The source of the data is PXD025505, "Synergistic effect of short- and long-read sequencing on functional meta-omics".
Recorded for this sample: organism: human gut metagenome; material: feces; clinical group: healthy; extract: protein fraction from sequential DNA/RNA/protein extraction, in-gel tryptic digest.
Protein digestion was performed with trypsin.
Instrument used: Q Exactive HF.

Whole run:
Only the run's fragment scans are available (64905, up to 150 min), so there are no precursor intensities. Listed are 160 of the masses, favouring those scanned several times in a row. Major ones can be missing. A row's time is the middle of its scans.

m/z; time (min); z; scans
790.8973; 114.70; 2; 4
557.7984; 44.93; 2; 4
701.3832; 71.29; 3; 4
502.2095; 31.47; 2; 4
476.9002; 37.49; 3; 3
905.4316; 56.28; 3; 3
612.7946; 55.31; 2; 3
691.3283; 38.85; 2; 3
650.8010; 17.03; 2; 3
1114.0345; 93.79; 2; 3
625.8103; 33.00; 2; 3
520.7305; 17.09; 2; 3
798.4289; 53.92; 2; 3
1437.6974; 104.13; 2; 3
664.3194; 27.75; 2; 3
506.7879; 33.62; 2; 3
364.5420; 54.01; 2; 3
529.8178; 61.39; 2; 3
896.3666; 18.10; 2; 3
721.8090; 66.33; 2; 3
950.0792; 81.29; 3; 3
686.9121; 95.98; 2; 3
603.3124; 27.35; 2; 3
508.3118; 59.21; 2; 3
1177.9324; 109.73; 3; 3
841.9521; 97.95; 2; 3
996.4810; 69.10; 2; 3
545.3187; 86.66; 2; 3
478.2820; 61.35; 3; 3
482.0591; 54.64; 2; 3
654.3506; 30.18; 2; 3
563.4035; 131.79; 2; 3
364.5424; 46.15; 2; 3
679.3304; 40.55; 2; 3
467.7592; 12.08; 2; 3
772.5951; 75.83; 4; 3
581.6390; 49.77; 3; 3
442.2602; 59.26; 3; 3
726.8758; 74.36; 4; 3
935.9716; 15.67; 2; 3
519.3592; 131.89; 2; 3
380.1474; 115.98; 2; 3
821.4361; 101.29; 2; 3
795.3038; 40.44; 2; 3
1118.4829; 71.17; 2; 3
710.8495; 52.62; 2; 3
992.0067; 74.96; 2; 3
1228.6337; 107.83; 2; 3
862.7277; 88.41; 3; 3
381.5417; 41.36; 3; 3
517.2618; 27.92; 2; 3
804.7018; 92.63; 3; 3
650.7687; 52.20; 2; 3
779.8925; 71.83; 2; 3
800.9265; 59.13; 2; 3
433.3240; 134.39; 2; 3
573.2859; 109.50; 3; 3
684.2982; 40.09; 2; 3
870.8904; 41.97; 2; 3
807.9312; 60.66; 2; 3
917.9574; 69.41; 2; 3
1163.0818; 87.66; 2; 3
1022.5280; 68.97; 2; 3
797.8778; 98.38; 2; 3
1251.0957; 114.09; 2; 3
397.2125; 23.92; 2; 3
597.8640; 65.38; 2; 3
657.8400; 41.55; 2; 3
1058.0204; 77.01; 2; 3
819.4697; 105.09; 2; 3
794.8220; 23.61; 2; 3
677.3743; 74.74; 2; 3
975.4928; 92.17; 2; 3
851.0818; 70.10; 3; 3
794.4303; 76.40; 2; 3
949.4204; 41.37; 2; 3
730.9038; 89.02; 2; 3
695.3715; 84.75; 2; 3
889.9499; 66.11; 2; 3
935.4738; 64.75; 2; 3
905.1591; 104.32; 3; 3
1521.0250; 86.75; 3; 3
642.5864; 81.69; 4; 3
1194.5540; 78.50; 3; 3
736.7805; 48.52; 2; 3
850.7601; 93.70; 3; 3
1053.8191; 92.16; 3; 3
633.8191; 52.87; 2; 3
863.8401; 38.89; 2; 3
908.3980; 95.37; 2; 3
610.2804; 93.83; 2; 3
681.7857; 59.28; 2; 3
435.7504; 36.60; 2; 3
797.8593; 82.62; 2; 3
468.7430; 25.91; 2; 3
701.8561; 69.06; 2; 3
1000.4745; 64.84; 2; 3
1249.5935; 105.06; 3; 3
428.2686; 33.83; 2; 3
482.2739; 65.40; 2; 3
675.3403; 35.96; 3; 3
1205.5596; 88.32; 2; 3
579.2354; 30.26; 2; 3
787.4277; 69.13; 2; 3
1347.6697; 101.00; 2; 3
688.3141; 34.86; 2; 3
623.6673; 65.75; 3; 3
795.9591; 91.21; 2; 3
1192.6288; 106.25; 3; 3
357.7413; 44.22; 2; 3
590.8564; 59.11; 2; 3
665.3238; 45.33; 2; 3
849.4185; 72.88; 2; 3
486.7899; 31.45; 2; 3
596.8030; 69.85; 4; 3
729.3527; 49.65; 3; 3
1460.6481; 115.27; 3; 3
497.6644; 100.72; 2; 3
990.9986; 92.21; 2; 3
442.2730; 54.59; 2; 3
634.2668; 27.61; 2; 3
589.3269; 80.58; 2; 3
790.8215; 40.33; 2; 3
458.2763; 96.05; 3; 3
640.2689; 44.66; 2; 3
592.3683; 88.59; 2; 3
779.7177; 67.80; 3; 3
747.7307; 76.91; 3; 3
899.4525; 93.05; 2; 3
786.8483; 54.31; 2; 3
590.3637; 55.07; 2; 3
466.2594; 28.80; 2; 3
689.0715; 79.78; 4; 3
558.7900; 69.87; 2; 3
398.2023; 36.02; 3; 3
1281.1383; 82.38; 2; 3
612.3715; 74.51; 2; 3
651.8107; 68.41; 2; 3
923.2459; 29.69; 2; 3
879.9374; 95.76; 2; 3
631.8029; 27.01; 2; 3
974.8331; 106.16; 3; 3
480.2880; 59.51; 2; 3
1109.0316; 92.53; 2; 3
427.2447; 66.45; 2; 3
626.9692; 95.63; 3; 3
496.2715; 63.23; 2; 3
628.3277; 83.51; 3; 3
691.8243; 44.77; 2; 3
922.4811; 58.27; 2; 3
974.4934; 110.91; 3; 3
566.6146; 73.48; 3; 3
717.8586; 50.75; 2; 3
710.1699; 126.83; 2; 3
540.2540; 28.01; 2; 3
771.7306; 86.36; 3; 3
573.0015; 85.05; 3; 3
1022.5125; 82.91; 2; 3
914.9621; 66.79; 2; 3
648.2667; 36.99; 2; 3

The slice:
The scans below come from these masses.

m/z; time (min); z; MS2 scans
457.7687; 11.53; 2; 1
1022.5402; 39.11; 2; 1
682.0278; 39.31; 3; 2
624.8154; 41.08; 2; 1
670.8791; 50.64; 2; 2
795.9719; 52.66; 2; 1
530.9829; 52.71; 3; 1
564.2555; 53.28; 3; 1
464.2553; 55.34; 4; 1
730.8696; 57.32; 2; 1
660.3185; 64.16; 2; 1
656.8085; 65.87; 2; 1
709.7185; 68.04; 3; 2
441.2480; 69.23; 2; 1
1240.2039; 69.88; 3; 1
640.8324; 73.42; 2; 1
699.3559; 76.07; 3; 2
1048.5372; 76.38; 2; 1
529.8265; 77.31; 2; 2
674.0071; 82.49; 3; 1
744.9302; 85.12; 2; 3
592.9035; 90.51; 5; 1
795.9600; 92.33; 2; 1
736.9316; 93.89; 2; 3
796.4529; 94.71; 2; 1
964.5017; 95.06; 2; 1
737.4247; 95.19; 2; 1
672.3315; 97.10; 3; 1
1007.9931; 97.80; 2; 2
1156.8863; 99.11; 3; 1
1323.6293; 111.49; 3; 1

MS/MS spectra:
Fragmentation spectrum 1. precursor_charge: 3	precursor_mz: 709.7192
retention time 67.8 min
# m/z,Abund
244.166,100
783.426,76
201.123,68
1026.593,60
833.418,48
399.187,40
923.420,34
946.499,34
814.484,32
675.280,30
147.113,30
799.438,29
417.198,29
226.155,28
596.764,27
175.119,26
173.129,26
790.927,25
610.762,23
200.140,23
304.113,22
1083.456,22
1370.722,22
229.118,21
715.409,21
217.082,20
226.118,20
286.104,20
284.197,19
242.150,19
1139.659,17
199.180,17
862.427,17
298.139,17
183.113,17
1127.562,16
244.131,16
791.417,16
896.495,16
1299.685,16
Matched peaks: 147.113 [y_1], 173.129 [a_2], 183.113 [b_2-H2O], 201.123 [b_2], 217.082 [int. DT], 226.155 [y_2-H2O], 242.150 [int. IQ], 244.131 [int. KD], 244.166 [y_2], 286.104 [int. SDT-H2O], 298.139 [b_3-H2O], 304.113 [int. SDT], 399.187 [b_4-H2O], 417.198 [b_4], 790.927 [y_14-NH3^2], 799.438 [y_14^2], 1026.593 [y_9], 1139.659 [y_10], 1299.685 [y_11], 1370.722 [y_12]
Peptide call: LSDTIQVAC(cam)LPEKDSLLPK (0.99)

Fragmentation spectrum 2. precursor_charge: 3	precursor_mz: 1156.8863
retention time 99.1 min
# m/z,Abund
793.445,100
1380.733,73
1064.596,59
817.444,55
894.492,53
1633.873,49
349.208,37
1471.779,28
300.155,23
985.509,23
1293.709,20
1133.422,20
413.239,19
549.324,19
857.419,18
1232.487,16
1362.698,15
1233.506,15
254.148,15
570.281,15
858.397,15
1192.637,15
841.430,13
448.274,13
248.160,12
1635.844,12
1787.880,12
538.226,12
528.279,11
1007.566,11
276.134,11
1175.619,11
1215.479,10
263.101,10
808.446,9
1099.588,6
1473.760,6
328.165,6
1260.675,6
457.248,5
Matched peaks: 248.160 [y_2], 254.148 [int. PGV], 263.101 [b_2], 276.134 [int. FQ], 349.208 [y_3], 448.274 [y_4], 538.226 [b_4], 549.324 [y_5], 793.445 [y_7], 808.446 [y_16-H2O^2], 817.444 [y_16^2], 894.492 [y_8], 1007.566 [y_9], 1064.596 [y_10], 1133.422 [b_9], 1175.619 [y_11-NH3], 1192.637 [y_11], 1215.479 [b_10-NH3], 1232.487 [b_10], 1293.709 [y_12], 1380.733 [y_13], 1633.873 [y_16]
Peptide call: FDFQGTC(cam)NYVLATTGC(cam)PGVSTQGLTPFTVTTK (0.99)

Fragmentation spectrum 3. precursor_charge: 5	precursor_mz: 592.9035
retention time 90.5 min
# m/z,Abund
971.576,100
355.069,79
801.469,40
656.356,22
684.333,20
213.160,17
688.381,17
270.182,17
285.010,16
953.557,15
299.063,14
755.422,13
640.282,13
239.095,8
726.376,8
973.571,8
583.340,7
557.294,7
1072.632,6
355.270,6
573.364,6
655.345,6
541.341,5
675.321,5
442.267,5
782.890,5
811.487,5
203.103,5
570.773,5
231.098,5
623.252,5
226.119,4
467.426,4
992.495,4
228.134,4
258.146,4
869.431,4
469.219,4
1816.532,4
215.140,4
Matched peaks: 258.146 [y_2-H2O], 442.267 [b_4], 557.294 [b_5], 655.345 [y_5], 656.356 [b_6], 675.321 [y_11-H2O^2], 684.333 [y_11^2], 726.376 [y_6], 755.422 [b_7], 992.495 [y_8]
Peptide call: VDKVDVVPQGWGNPVEVFEHALEHEK selected as M+3 (0.80); VDKVDVVPQGWGN(deam)PVEVFEHALEHEK selected as M+2 (0.05)

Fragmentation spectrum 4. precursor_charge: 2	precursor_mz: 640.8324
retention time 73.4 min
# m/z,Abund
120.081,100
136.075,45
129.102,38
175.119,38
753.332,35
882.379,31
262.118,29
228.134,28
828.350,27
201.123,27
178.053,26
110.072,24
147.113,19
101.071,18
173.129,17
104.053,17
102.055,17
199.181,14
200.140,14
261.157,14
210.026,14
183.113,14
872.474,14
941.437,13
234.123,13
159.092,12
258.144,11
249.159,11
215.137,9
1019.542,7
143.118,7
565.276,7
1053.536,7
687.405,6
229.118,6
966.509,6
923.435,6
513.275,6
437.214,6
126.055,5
Matched peaks: 101.071 [imm(Q)], 102.055 [imm(E)], 120.081 [imm(F)], 129.102 [y_1-H2O], 147.113 [y_1], 234.123 [a_2], 261.157 [y_2], 262.118 [b_2], 687.405 [y_6], 872.474 [y_8], 1019.542 [y_9]
Peptide call: FNFGQLAELNK (0.90)

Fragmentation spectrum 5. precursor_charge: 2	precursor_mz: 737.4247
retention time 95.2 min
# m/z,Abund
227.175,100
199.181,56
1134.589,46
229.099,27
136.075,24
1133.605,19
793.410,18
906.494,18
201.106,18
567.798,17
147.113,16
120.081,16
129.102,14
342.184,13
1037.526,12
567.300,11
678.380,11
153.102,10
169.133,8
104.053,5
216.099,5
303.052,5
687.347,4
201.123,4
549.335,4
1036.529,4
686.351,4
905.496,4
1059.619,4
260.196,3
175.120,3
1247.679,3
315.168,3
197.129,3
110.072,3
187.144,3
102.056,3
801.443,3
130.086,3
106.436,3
Matched peaks: 102.056 [imm(E)], 104.053 [imm(M)], 120.081 [imm(F)], 129.102 [y_1-H2O], 130.086 [y_1-NH3], 147.113 [y_1], 199.181 [a_2], 201.106 [int. PM-CO], 227.175 [b_2], 229.099 [int. PM], 260.196 [y_2], 342.184 [int. IPM], 549.335 [y_5], 567.798 [y_10^2], 678.380 [y_6], 793.410 [y_7], 906.494 [y_8], 1037.526 [y_9], 1134.589 [y_10], 1247.679 [y_11]
Peptide call: ILIPMIN(deam)EAAFIK (0.99)

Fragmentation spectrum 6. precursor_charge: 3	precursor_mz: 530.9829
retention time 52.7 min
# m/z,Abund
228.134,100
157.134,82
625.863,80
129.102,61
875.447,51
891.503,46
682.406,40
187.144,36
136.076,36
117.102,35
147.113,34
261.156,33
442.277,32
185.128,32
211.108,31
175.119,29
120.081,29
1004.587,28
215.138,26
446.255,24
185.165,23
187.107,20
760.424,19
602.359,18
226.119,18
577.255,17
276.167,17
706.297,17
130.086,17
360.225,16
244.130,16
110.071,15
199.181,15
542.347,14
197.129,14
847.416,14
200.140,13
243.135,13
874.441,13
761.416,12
Matched peaks: 129.102 [y_1-H2O], 130.086 [y_1-NH3], 147.113 [y_1], 200.140 [a_2], 211.108 [b_2-NH3], 228.134 [b_2], 244.130 [y_2-NH3], 261.156 [y_2], 360.225 [y_3], 625.863 [y_12^2], 682.406 [y_13^2]
Peptide call: VQLPVRPGLGVDVNK (0.90)

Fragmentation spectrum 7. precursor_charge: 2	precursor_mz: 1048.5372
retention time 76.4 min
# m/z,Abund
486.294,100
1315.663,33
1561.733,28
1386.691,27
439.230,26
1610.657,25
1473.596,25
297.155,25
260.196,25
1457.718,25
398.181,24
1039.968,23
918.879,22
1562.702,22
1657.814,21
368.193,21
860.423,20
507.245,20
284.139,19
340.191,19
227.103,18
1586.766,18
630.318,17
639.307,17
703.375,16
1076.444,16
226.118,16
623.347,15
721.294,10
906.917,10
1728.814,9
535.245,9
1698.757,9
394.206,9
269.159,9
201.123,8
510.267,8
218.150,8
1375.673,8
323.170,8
Matched peaks: 201.123 [y_2-NH3], 218.150 [y_2], 226.118 [b_3], 269.159 [a_4], 297.155 [b_4], 368.193 [b_5], 439.230 [b_6], 510.267 [b_7], 639.307 [b_8], 860.423 [y_8], 1315.663 [y_13], 1386.691 [y_14], 1586.766 [y_16], 1657.814 [y_17]
Peptide call: GPAAAAAEAAGADIVGDDELIAK (0.90)

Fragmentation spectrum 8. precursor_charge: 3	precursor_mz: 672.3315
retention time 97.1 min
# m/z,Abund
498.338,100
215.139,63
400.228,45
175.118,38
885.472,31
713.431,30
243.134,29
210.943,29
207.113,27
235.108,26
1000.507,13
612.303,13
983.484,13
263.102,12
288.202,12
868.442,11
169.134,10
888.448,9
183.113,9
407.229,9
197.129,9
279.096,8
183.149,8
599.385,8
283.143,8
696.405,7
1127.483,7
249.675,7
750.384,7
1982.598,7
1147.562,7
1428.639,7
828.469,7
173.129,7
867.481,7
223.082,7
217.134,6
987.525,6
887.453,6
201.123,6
Matched peaks: 173.129 [int. LS-CO], 175.118 [y_1], 183.113 [int. LS-H2O], 201.123 [int. LS], 207.113 [int. SF-CO], 215.139 [a_2], 235.108 [int. SF], 243.134 [b_2], 249.675 [y_4^2], 263.102 [int. DF], 279.096 [int. YD], 288.202 [y_2], 498.338 [y_4], 599.385 [y_5], 696.405 [y_6-NH3], 713.431 [y_6], 828.469 [y_7], 867.481 [y_8-H2O], 868.442 [y_8-NH3], 885.472 [y_8], 983.484 [y_9-NH3], 1000.507 [y_9], 1147.562 [y_10]
Peptide call: ELLSFYDFDGDNTPIIR (0.99)

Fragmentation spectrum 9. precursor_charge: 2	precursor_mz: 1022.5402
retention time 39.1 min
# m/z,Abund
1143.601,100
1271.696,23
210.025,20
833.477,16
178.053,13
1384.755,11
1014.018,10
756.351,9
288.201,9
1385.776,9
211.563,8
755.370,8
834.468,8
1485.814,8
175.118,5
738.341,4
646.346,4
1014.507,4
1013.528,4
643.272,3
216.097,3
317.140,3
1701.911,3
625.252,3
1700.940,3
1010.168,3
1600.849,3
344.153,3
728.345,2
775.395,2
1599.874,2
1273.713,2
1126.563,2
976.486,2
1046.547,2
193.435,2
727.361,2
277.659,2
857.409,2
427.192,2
Matched peaks: 175.118 [y_1], 216.097 [int. NT], 288.201 [y_2], 344.153 [b_4], 427.192 [b_5-H2O], 643.272 [b_7-NH3], 646.346 [y_6], 755.370 [b_8-H2O], 756.351 [b_8-NH3], 775.395 [y_7], 1013.528 [precursor-H2O^2], 1014.018 [precursor-NH3^2], 1046.547 [y_10], 1126.563 [y_11-NH3], 1143.601 [y_11], 1271.696 [y_12], 1384.755 [y_13], 1485.814 [y_14], 1599.874 [y_15], 1700.940 [y_16]
Peptide call: GNTATNTLKPATVETGAEIR (0.99)

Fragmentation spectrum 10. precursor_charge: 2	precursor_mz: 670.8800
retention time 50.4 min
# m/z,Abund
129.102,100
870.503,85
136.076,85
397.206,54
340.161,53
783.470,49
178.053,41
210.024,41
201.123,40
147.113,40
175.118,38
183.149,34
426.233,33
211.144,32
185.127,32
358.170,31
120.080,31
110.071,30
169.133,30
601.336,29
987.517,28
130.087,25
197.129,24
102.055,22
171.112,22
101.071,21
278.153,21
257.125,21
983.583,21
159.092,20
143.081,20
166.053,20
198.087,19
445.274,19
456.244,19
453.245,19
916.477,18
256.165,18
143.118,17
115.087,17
Matched peaks: 101.071 [imm(Q)], 115.087 [a_2], 129.102 [y_1-H2O], 130.087 [y_1-NH3], 143.081 [b_2], 147.113 [y_1], 256.165 [int. AAL], 257.125 [b_3], 340.161 [b_4-H2O], 358.170 [b_4], 445.274 [y_4], 453.245 [b_5-H2O], 783.470 [y_8], 870.503 [y_9], 983.583 [y_10]
Peptide call: AANTISPVAALQGK (0.99)

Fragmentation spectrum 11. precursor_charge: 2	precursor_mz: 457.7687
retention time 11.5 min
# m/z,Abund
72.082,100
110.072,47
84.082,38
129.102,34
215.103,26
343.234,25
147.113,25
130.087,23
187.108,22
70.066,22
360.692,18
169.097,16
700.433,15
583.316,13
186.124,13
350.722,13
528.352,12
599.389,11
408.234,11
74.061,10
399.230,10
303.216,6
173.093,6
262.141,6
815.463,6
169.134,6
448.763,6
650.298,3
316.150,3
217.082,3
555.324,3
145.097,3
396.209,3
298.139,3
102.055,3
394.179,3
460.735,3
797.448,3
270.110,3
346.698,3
Matched peaks: 70.066 [imm(P)], 72.082 [imm(V)], 74.061 [imm(T)], 84.082 [imm(K-NH3)], 129.102 [y_1-H2O], 130.087 [y_1-NH3], 145.097 [int. TA-CO], 147.113 [y_1], 173.093 [int. TA], 186.124 [int. GK], 187.108 [a_2], 215.103 [b_2], 217.082 [int. DT], 298.139 [b_3-H2O], 316.150 [b_3], 343.234 [y_3], 350.722 [y_7^2], 399.230 [y_8-H2O^2], 408.234 [y_8^2], 448.763 [precursor-H2O^2], 528.352 [y_5], 599.389 [y_6], 700.433 [y_7], 797.448 [y_8-H2O], 815.463 [y_8]
Peptide call: VDTAGKPVK (0.99)

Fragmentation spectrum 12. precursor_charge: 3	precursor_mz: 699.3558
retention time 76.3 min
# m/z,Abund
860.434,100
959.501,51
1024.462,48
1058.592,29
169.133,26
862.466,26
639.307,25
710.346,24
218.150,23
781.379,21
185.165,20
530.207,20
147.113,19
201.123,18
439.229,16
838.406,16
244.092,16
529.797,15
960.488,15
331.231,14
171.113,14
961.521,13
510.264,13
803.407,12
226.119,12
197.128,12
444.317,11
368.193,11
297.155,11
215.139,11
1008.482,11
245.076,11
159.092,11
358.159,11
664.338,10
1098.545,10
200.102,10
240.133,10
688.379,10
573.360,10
The same neutral mass as scan 7, in a different charge state and at about the same time. The peaks in common include that scan's b_3, b_4, b_5, b_6, b_7, b_8, y_2 and y_8.
Matched peaks: 147.113 [y_1], 200.102 [int. AAG], 201.123 [y_2-NH3], 218.150 [y_2], 226.119 [b_3], 240.133 [int. PAA], 244.092 [int. GAD], 245.076 [int. DE], 297.155 [b_4], 331.231 [y_3], 358.159 [int. DEL], 368.193 [b_5], 439.229 [b_6], 444.317 [y_4], 510.264 [b_7], 573.360 [y_5], 639.307 [b_8], 688.379 [y_6], 710.346 [b_9], 781.379 [b_10], 803.407 [y_7], 838.406 [b_11], 860.434 [y_8], 959.501 [y_9], 1024.462 [b_13]
Peptide call: GPAAAAAEAAGADIVGDDELIAK (0.99)

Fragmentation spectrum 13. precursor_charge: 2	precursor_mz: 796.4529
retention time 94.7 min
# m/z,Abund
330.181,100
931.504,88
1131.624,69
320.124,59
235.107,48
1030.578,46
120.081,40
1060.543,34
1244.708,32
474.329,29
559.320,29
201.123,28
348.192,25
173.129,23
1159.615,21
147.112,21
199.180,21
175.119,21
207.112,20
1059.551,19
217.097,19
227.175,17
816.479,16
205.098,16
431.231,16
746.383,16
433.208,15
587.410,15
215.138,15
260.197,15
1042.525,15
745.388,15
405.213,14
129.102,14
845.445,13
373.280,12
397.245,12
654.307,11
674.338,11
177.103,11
Matched peaks: 120.081 [imm(F)], 129.102 [y_1-H2O], 147.112 [y_1], 173.129 [int. SI-CO], 199.180 [int. IL-CO], 201.123 [int. SI], 207.112 [a_2], 215.138 [int. LT], 217.097 [b_2-H2O], 227.175 [int. IL], 235.107 [b_2], 260.197 [y_2], 330.181 [b_3-H2O], 348.192 [b_3], 373.280 [y_3], 474.329 [y_4], 587.410 [y_5], 816.479 [y_7], 931.504 [y_8], 1030.578 [y_9], 1131.624 [y_10], 1244.708 [y_11]
Peptide call: FSILTVN(deam)NDITLLK (0.95)

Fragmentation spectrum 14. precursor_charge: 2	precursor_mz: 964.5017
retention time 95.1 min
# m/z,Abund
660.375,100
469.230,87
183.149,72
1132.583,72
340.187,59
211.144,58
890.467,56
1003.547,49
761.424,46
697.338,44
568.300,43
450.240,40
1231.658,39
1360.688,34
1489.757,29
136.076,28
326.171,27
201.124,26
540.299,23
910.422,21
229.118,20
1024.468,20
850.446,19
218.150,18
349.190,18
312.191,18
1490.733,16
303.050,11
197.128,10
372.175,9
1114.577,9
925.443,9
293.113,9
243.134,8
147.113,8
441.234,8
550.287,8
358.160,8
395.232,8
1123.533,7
Matched peaks: 147.113 [y_1], 183.149 [int. LP-CO], 201.124 [a_2], 211.144 [int. LP], 218.150 [y_2], 229.118 [b_2], 243.134 [int. LE], 312.191 [int. TPI], 326.171 [b_3], 340.187 [int. PLE], 349.190 [y_3], 358.160 [int. EEV], 372.175 [int. LEE], 441.234 [int. IETP], 450.240 [y_4], 469.230 [int. PLEE], 540.299 [a_5], 550.287 [b_5-H2O], 568.300 [b_5], 660.375 [y_6], 697.338 [b_6], 761.424 [y_7], 850.446 [y_15^2], 890.467 [y_8], 925.443 [b_8], 1003.547 [y_9], 1114.577 [y_10-H2O], 1132.583 [y_10], 1231.658 [y_11], 1360.688 [y_12], 1489.757 [y_13]
Peptide call: DLPLEEVEIETPITMAK (0.99)

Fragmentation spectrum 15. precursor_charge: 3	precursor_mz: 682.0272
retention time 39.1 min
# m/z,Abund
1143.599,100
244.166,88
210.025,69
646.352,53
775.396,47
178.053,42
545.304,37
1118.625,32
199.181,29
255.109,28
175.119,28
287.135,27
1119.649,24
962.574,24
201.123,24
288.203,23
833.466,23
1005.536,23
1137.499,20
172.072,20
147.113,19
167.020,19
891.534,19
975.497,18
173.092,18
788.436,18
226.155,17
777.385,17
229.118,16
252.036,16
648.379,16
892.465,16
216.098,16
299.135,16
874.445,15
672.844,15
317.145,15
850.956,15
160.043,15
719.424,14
The same neutral mass as scan 9, at another charge and at about the same time. Shared peaks include that scan's y_1, y_2, y_6, y_7 and y_11.
Matched peaks: 172.072 [b_2], 175.119 [y_1], 255.109 [b_3-H2O], 288.203 [y_2], 299.135 [int. TNT-H2O], 317.145 [int. TNT], 545.304 [y_5], 646.352 [y_6], 775.396 [y_7], 850.956 [y_16^2], 1143.599 [y_11]
Peptide call: GNTATNTLKPATVETGAEIR (0.90)
Apparently also in the isolation window: TANLAGAHGVIIPK (2+, m/z 681.40): 147.113 [y_1], 173.092 [b_2], 244.166 [y_2], 287.135 [b_3], 891.534 [y_9], 892.465 [b_10], 962.574 [y_10], 1118.625 [b_12]

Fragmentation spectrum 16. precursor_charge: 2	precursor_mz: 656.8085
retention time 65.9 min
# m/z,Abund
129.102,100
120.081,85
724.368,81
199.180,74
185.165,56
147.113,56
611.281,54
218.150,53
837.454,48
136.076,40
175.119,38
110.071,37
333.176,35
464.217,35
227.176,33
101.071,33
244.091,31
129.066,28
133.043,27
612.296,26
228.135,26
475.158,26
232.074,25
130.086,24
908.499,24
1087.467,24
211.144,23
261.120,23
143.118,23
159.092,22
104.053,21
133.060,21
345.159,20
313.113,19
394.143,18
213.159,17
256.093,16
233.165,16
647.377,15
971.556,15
Matched peaks: 101.071 [a_2], 104.053 [imm(M)], 120.081 [imm(F)], 129.066 [b_2], 129.102 [y_1-H2O], 130.086 [y_1-NH3], 133.043 [imm(C(cam))], 147.113 [y_1], 199.180 [int. IL-CO], 218.150 [y_2], 227.176 [int. IL], 232.074 [int. C(cam)A], 244.091 [b_3], 333.176 [y_3], 345.159 [int. C(cam)AI], 394.143 [int. FMD], 464.217 [y_4], 475.158 [b_5], 611.281 [y_5], 724.368 [y_6], 837.454 [y_7], 908.499 [y_8]
Peptide call: AGDC(cam)AILFMDAK selected as M+1 (0.99)

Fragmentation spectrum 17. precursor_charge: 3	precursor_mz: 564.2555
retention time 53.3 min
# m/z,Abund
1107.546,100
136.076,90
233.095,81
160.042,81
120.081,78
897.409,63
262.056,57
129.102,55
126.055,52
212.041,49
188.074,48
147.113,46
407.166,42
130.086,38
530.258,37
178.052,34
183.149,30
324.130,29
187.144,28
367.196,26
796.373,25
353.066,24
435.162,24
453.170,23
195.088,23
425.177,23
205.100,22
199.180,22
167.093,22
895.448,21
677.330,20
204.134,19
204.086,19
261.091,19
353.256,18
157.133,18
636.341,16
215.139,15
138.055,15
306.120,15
Matched peaks: 120.081 [imm(F)], 129.102 [y_1-H2O], 130.086 [y_1-NH3], 136.076 [imm(Y)], 147.113 [y_1], 167.093 [int. GH-CO], 195.088 [int. GH], 233.095 [a_2], 261.091 [b_2], 306.120 [int. EGH-H2O], 324.130 [int. EGH], 367.196 [y_3], 453.170 [int. EEGH], 530.258 [y_4], 677.330 [y_5], 897.409 [y_7], 1107.546 [y_9]
Peptide call: MEEGHPIGYFYGYK (0.99)

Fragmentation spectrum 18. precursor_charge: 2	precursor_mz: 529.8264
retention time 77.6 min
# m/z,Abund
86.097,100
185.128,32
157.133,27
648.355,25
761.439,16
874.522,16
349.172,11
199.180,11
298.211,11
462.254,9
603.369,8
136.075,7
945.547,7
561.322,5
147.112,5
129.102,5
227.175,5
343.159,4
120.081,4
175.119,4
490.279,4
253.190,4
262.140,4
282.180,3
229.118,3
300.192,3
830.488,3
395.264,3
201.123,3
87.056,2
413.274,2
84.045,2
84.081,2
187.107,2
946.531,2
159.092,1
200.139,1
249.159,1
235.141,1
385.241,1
Matched peaks: 84.081 [imm(K-NH3)], 86.097 [imm(L/I)], 129.102 [y_1-H2O], 147.112 [y_1], 157.133 [a_2], 185.128 [b_2], 187.107 [int. SV], 199.180 [int. LL-CO], 201.123 [int. LS], 227.175 [int. LL], 262.140 [y_2], 282.180 [int. LSV-H2O], 298.211 [b_3], 300.192 [int. LSV], 349.172 [y_3], 385.241 [int. ALLS], 413.274 [int. LLSV], 462.254 [y_4], 561.322 [y_5], 648.355 [y_6], 761.439 [y_7], 874.522 [y_8]
Peptide call: LALLSVLSDK (0.99)

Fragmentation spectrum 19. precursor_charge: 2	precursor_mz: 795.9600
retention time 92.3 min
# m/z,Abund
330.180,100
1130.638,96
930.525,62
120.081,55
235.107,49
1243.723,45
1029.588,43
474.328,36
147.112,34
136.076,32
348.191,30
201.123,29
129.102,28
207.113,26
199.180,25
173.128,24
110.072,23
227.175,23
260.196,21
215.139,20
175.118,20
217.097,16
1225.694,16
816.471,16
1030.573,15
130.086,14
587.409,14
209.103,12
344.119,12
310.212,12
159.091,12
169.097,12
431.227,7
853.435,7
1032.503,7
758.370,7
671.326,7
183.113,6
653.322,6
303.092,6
Compared with scan 13, the neutral mass is about 0.99 Da lighter. Recurring here: that scan's b_2, b_3, y_1, y_2, y_4, y_5 and y_7. Moved by the same mass: that scan's y_8 to 930.525, y_9 to 1029.588, y_10 to 1130.638, y_11 to 1243.723.
Matched peaks: 120.081 [imm(F)], 129.102 [y_1-H2O], 130.086 [y_1-NH3], 147.112 [y_1], 173.128 [int. SI-CO], 183.113 [int. SI-H2O], 199.180 [int. IL-CO], 201.123 [int. SI], 207.113 [a_2], 215.139 [int. LT], 217.097 [b_2-H2O], 227.175 [int. IL], 235.107 [b_2], 260.196 [y_2], 330.180 [b_3-H2O], 344.119 [int. NND], 348.191 [b_3], 474.328 [y_4], 587.409 [y_5], 816.471 [y_7], 930.525 [y_8], 1029.588 [y_9], 1130.638 [y_10], 1243.723 [y_11]
Peptide call: FSILTVNNDITLLK (0.99)

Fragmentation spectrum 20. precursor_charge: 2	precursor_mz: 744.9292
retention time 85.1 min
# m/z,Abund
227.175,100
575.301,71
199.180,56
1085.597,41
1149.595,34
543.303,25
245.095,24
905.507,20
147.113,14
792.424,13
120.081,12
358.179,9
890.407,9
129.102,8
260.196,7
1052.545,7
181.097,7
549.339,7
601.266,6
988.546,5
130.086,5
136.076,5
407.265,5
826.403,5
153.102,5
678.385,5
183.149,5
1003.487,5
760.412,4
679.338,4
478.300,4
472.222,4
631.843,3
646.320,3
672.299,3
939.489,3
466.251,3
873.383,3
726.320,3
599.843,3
Against scan 5, the neutral mass is about 15.01 Da heavier. Shared peaks include scan 5's b_2, y_1, y_2, y_5 and y_6. Shifted by that mass, divided by the ion's charge: scan 5's y_9 to 1052.545, y_10 to 1149.595, y_10^2 to 575.301.
Matched peaks: 120.081 [imm(F)], 129.102 [y_1-H2O], 130.086 [y_1-NH3], 147.113 [y_1], 199.180 [a_2], 227.175 [b_2], 245.095 [int. PM(ox)], 260.196 [y_2], 358.179 [int. IPM(ox)], 407.265 [y_3], 472.222 [int. PM(ox)IN], 478.300 [y_4], 543.303 [y_10-CH4SO^2], 549.339 [y_5], 575.301 [y_10^2], 599.843 [y_11-CH4SO^2], 601.266 [int. PM(ox)INE], 631.843 [y_11^2], 672.299 [int. PM(ox)INEA], 678.385 [y_6], 792.424 [y_7], 905.507 [y_8], 988.546 [y_9-CH4SO], 1052.545 [y_9], 1085.597 [y_10-CH4SO], 1149.595 [y_10]
Peptide call: ILIPM(ox)INEAAFIK (0.99)

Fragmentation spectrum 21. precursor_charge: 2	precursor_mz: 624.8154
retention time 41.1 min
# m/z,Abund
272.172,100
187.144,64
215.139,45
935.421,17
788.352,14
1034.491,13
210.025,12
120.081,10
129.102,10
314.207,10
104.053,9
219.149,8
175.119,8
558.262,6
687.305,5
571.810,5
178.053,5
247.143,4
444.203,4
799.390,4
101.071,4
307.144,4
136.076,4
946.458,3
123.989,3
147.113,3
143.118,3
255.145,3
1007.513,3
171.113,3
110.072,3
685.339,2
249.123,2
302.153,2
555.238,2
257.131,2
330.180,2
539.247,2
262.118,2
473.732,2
Matched peaks: 120.081 [imm(F)], 175.119 [y_1], 187.144 [a_2], 215.139 [b_2], 219.149 [int. VF-CO], 247.143 [int. VF], 249.123 [int. FT], 255.145 [y_2-NH3], 272.172 [y_2], 314.207 [b_3], 558.262 [y_5], 687.305 [y_6], 788.352 [y_7], 935.421 [y_8], 1034.491 [y_9]
Peptide call: TIVFTEGNDPR (0.99)
Apparently also in the isolation window: LGMFNIQHC(cam)K (2+, m/z 624.31): 147.113 [y_1], 171.113 [b_2], 302.153 [b_3], 307.144 [y_2], 444.203 [y_3], 799.390 [y_6], 946.458 [y_7]

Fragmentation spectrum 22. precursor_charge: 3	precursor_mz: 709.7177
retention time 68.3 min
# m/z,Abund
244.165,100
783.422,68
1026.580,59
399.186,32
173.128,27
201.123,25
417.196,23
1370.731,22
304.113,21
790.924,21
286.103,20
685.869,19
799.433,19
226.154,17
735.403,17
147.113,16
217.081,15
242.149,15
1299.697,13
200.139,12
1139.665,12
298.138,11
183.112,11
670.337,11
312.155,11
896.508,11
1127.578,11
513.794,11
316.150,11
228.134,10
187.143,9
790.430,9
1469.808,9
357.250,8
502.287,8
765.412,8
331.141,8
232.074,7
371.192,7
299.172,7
Same precursor as scan 1. Shared peaks include that scan's b_4, y_1, y_2, y_9, y_10, y_11, y_12 and y_14^2.
Matched peaks: 147.113 [y_1], 173.128 [a_2], 183.112 [b_2-H2O], 200.139 [int. QV-CO], 201.123 [b_2], 217.081 [int. DT], 226.154 [y_2-H2O], 228.134 [int. QV], 232.074 [int. AC(cam)], 242.149 [int. IQ], 244.165 [y_2], 286.103 [int. SDT-H2O], 298.138 [b_3-H2O], 299.172 [int. QVA], 304.113 [int. SDT], 316.150 [b_3], 331.141 [int. VAC(cam)], 357.250 [y_3], 399.186 [b_4-H2O], 417.196 [b_4], 513.794 [y_9^2], 670.337 [int. PEKDSL], 685.869 [y_12^2], 735.403 [y_13^2], 790.430 [y_14-H2O^2], 790.924 [y_14-NH3^2], 799.433 [y_14^2], 1026.580 [y_9], 1139.665 [y_10], 1299.697 [y_11], 1370.731 [y_12], 1469.808 [y_13]
Peptide call: LSDTIQVAC(cam)LPEKDSLLPK (0.99)

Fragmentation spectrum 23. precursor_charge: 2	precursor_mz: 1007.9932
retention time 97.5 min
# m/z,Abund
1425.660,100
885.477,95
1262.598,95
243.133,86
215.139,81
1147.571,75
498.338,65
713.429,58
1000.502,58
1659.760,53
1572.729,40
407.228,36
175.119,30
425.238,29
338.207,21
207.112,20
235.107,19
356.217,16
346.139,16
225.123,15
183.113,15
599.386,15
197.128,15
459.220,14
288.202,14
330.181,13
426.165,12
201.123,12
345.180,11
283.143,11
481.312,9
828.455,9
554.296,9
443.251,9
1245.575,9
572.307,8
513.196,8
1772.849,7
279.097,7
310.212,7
The same neutral mass as scan 8, in a different charge state and at about the same time. The peaks in common include that scan's y_2, y_4, y_5, y_6, y_7, y_8, y_9 and y_10.
Matched peaks: 175.119 [y_1], 183.113 [int. LS-H2O], 201.123 [int. LS], 207.112 [int. SF-CO], 215.139 [a_2], 225.123 [b_2-H2O], 235.107 [int. SF], 243.133 [b_2], 279.097 [int. YD], 288.202 [y_2], 338.207 [b_3-H2O], 356.217 [b_3], 425.238 [b_4-H2O], 426.165 [int. FYD], 443.251 [b_4], 481.312 [y_4-NH3], 498.338 [y_4], 513.196 [int. SFYD], 572.307 [b_5-H2O], 599.386 [y_5], 713.429 [y_6], 828.455 [y_7], 885.477 [y_8], 1000.502 [y_9], 1147.571 [y_10], 1245.575 [y_11-NH3], 1262.598 [y_11], 1425.660 [y_12], 1572.729 [y_13], 1659.760 [y_14], 1772.849 [y_15]
Peptide call: ELLSFYDFDGDNTPIIR (0.99)

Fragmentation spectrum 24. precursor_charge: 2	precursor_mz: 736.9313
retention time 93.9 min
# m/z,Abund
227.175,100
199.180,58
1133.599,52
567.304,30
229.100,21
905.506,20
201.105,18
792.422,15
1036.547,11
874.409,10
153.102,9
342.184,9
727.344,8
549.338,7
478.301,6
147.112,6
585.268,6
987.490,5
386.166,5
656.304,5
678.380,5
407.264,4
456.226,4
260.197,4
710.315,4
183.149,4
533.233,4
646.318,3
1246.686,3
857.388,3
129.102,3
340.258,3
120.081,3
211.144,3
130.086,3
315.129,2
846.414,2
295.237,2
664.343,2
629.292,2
Relative to scan 5, the neutral mass is about 0.99 Da lighter. Shared peaks include scan 5's b_2, y_1, y_2, y_5 and y_6. Shifted by that mass, divided by the ion's charge: scan 5's y_7 to 792.422, y_8 to 905.506, y_9 to 1036.547, y_10 to 1133.599, y_10^2 to 567.304.
Matched peaks: 120.081 [imm(F)], 129.102 [y_1-H2O], 130.086 [y_1-NH3], 147.112 [y_1], 183.149 [int. IP-CO], 199.180 [a_2], 201.105 [int. PM-CO], 211.144 [int. IP], 227.175 [b_2], 229.100 [int. PM], 260.197 [y_2], 315.129 [int. NEA], 340.258 [b_3], 342.184 [int. IPM], 386.166 [int. NEAA], 407.264 [y_3], 456.226 [int. PMIN], 478.301 [y_4], 549.338 [y_5], 567.304 [y_10^2], 585.268 [int. PMINE], 656.304 [int. PMINEA], 678.380 [y_6], 792.422 [y_7], 905.506 [y_8], 1036.547 [y_9], 1133.599 [y_10], 1246.686 [y_11]
Peptide call: ILIPMINEAAFIK (0.99)

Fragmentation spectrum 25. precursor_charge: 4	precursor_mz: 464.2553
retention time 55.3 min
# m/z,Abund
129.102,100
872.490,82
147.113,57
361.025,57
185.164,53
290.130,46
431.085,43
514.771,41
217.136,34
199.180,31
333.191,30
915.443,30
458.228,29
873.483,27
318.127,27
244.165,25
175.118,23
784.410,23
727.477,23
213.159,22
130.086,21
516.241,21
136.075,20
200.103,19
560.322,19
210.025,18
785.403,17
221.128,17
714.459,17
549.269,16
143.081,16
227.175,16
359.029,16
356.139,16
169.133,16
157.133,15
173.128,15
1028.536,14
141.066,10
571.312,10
Matched peaks: 129.102 [y_1-H2O], 130.086 [y_1-NH3], 147.113 [y_1], 185.164 [a_2], 213.159 [b_2], 244.165 [y_2], 356.139 [int. MSH], 458.228 [y_8^2], 514.771 [y_9^2], 560.322 [y_5], 571.312 [y_10^2], 784.410 [y_7], 915.443 [y_8], 1028.536 [y_9]
Peptide call: VLADGGSLIIMSHMGKPK (0.90)

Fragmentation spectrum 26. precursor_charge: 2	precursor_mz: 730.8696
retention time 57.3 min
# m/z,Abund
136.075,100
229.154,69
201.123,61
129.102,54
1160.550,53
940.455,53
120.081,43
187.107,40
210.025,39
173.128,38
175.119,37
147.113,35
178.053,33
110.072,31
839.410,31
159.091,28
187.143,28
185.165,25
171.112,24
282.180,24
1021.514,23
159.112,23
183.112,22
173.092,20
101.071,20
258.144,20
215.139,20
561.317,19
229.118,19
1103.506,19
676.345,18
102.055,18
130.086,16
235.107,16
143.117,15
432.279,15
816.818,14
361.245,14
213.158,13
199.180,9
Matched peaks: 102.055 [imm(E)], 129.102 [y_1-H2O], 130.086 [y_1-NH3], 136.075 [imm(Y)], 147.113 [y_1], 159.112 [a_2], 187.107 [b_2], 258.144 [int. SLG], 282.180 [b_3-H2O], 361.245 [y_3], 432.279 [y_4], 561.317 [y_5], 676.345 [y_6], 839.410 [y_7], 940.455 [y_8], 1103.506 [y_9], 1160.550 [y_10]
Peptide call: VSLGYTYDEATLK selected as M+1 (0.99)

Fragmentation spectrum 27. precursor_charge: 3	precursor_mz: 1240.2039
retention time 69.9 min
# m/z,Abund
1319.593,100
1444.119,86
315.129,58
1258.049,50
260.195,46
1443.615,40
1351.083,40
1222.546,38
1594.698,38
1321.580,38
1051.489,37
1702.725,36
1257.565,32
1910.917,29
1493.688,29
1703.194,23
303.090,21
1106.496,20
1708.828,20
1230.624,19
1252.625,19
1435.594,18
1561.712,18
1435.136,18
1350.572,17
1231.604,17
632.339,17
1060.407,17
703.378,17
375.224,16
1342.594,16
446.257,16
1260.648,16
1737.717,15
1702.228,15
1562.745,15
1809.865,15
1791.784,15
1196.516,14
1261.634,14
Matched peaks: 260.195 [y_2], 315.129 [b_3], 375.224 [y_3], 446.257 [y_4], 632.339 [y_5], 703.378 [y_6], 1106.496 [y_18^2], 1222.546 [y_10], 1258.049 [y_21^2], 1319.593 [y_11], 1342.594 [y_22-NH3^2], 1351.083 [y_22^2], 1435.136 [y_23-H2O^2], 1435.594 [y_23-NH3^2], 1443.615 [b_24^2], 1444.119 [y_23^2], 1493.688 [y_24^2], 1561.712 [y_13], 1702.228 [y_28^2], 1702.725 [y_28^2 13C], 1791.784 [y_15]
Peptide call: NEASENSVWWTSDEYKN(deam)DNKPC(cam)TEEAWADLK selected as M+1 (0.60); NEASENSVWWTSDEYKNDN(deam)KPC(cam)TEEAWADLK selected as M+1 (0.30)

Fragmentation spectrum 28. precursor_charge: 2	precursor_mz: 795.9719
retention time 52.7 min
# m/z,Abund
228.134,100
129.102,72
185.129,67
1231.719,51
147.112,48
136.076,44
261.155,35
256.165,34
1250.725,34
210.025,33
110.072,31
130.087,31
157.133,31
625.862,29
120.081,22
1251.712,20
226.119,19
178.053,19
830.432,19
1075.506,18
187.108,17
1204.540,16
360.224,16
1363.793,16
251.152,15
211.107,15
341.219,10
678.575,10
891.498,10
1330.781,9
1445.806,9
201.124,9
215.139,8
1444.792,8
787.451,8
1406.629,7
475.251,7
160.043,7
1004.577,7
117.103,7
The same neutral mass as scan 6, at another charge and at about the same time. The peaks in common include scan 6's b_2, y_1, y_2, y_3 and y_12^2.
Matched peaks: 129.102 [y_1-H2O], 130.087 [y_1-NH3], 147.112 [y_1], 211.107 [b_2-NH3], 228.134 [b_2], 261.155 [y_2], 341.219 [b_3], 360.224 [y_3], 475.251 [y_4], 625.862 [y_12^2], 787.451 [precursor-NH3^2], 1231.719 [b_12], 1250.725 [y_12], 1330.781 [b_13], 1363.793 [y_13]
Peptide call: VQLPVRPGLGVDVNK (0.90)

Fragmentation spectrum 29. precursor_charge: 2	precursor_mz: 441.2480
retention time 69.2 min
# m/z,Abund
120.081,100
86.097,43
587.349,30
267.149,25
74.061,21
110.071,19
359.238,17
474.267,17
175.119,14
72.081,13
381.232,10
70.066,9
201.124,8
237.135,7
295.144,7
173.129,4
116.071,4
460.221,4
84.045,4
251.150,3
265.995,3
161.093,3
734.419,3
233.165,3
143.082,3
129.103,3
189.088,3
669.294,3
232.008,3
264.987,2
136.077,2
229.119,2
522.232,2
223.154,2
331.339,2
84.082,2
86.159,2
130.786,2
Matched peaks: 86.097 [imm(L/I)], 120.081 [imm(F)], 175.119 [y_1], 201.124 [int. ID-CO], 229.119 [int. ID], 267.149 [a_2], 295.144 [b_2], 359.238 [y_3], 474.267 [y_4], 587.349 [y_5], 734.419 [y_6]
Peptide call: FFIDALR (0.99)

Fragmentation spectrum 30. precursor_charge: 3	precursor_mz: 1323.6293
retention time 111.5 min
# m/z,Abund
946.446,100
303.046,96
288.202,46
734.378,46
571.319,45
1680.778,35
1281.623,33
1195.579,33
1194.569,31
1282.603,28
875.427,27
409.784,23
Matched peaks: 288.202 [y_2], 571.319 [y_5], 734.378 [y_6], 946.446 [y_8], 1194.569 [y_10], 1195.579 [y_10 13C], 1281.623 [y_11], 1680.778 [y_15]
Peptide call: FSGDSGDGM(ox)QLAGNIFSNISATVGNDISTFPDYPADIR selected as M+3 (0.45); FSGDSGDGM(ox)QLAGNIFSN(deam)ISATVGNDISTFPDYPADIR selected as M+2 (0.05); FSGDSGDGM(ox)QLAGN(deam)IFSNISATVGNDISTFPDYPADIR selected as M+2 (0.05)

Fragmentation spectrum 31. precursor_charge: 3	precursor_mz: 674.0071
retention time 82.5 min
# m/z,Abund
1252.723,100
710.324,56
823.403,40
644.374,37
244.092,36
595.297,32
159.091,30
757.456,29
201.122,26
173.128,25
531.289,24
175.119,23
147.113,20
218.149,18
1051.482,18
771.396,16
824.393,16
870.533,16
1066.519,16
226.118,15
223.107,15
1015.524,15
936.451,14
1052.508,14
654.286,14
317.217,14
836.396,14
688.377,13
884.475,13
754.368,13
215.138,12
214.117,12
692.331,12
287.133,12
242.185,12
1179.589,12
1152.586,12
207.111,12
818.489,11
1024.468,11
Matched peaks: 159.091 [imm(W)], 175.119 [y_1], 226.118 [b_2], 595.297 [y_4], 692.331 [b_6-H2O], 710.324 [y_5], 823.403 [y_6], 936.451 [b_8-H2O], 1051.482 [b_9-H2O], 1066.519 [y_8], 1179.589 [b_10-H2O]
Peptide call: QPLNQEMLDKIDAYWR (0.90)

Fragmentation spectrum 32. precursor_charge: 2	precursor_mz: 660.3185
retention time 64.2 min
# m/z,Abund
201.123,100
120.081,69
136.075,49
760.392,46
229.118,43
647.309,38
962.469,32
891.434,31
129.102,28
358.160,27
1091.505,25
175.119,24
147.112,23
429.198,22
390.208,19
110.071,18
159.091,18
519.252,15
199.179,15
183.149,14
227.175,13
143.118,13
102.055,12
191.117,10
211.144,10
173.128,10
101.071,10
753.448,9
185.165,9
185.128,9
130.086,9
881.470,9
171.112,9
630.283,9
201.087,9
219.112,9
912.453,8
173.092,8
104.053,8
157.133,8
Matched peaks: 101.071 [imm(Q)], 102.055 [imm(E)], 104.053 [imm(M)], 173.092 [int. EA-CO], 175.119 [y_1], 201.087 [int. EA], 201.123 [a_2], 229.118 [b_2], 358.160 [b_3], 390.208 [y_3], 429.198 [b_4], 519.252 [y_4], 630.283 [y_5-NH3], 647.309 [y_5], 760.392 [y_6], 891.434 [y_7], 962.469 [y_8], 1091.505 [y_9]
Peptide call: DIEAMLQESQR (0.99)

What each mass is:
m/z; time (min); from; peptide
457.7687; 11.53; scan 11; VDTAGKPVK
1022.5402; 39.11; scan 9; GNTATNTLKPATVETGAEIR
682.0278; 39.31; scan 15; GNTATNTLKPATVETGAEIR
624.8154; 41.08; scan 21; TIVFTEGNDPR
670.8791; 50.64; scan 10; AANTISPVAALQGK
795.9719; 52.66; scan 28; VQLPVRPGLGVDVNK
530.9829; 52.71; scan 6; VQLPVRPGLGVDVNK
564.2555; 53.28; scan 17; MEEGHPIGYFYGYK
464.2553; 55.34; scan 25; VLADGGSLIIMSHMGKPK
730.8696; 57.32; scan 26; VSLGYTYDEATLK selected as M+1
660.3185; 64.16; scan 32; DIEAMLQESQR
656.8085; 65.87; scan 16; AGDC(cam)AILFMDAK selected as M+1
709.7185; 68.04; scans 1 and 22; LSDTIQVAC(cam)LPEKDSLLPK
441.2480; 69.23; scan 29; FFIDALR
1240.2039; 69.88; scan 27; NEASENSVWWTSDEYKN(deam)DNKPC(cam)TEEAWADLK selected as M+1 (uncertain)
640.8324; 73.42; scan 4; FNFGQLAELNK
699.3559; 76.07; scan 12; GPAAAAAEAAGADIVGDDELIAK
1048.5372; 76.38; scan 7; GPAAAAAEAAGADIVGDDELIAK
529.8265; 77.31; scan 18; LALLSVLSDK
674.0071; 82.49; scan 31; QPLNQEMLDKIDAYWR
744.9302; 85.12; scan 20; ILIPM(ox)INEAAFIK
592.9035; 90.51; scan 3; VDKVDVVPQGWGNPVEVFEHALEHEK selected as M+3 (uncertain)
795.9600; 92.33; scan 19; FSILTVNNDITLLK
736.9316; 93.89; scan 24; ILIPMINEAAFIK
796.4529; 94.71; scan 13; FSILTVN(deam)NDITLLK
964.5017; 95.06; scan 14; DLPLEEVEIETPITMAK
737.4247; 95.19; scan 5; ILIPMIN(deam)EAAFIK
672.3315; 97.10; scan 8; ELLSFYDFDGDNTPIIR
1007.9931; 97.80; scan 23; ELLSFYDFDGDNTPIIR
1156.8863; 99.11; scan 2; FDFQGTC(cam)NYVLATTGC(cam)PGVSTQGLTPFTVTTK
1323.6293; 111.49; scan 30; FSGDSGDGM(ox)QLAGNIFSNISATVGNDISTFPDYPADIR selected as M+3 (only a guess)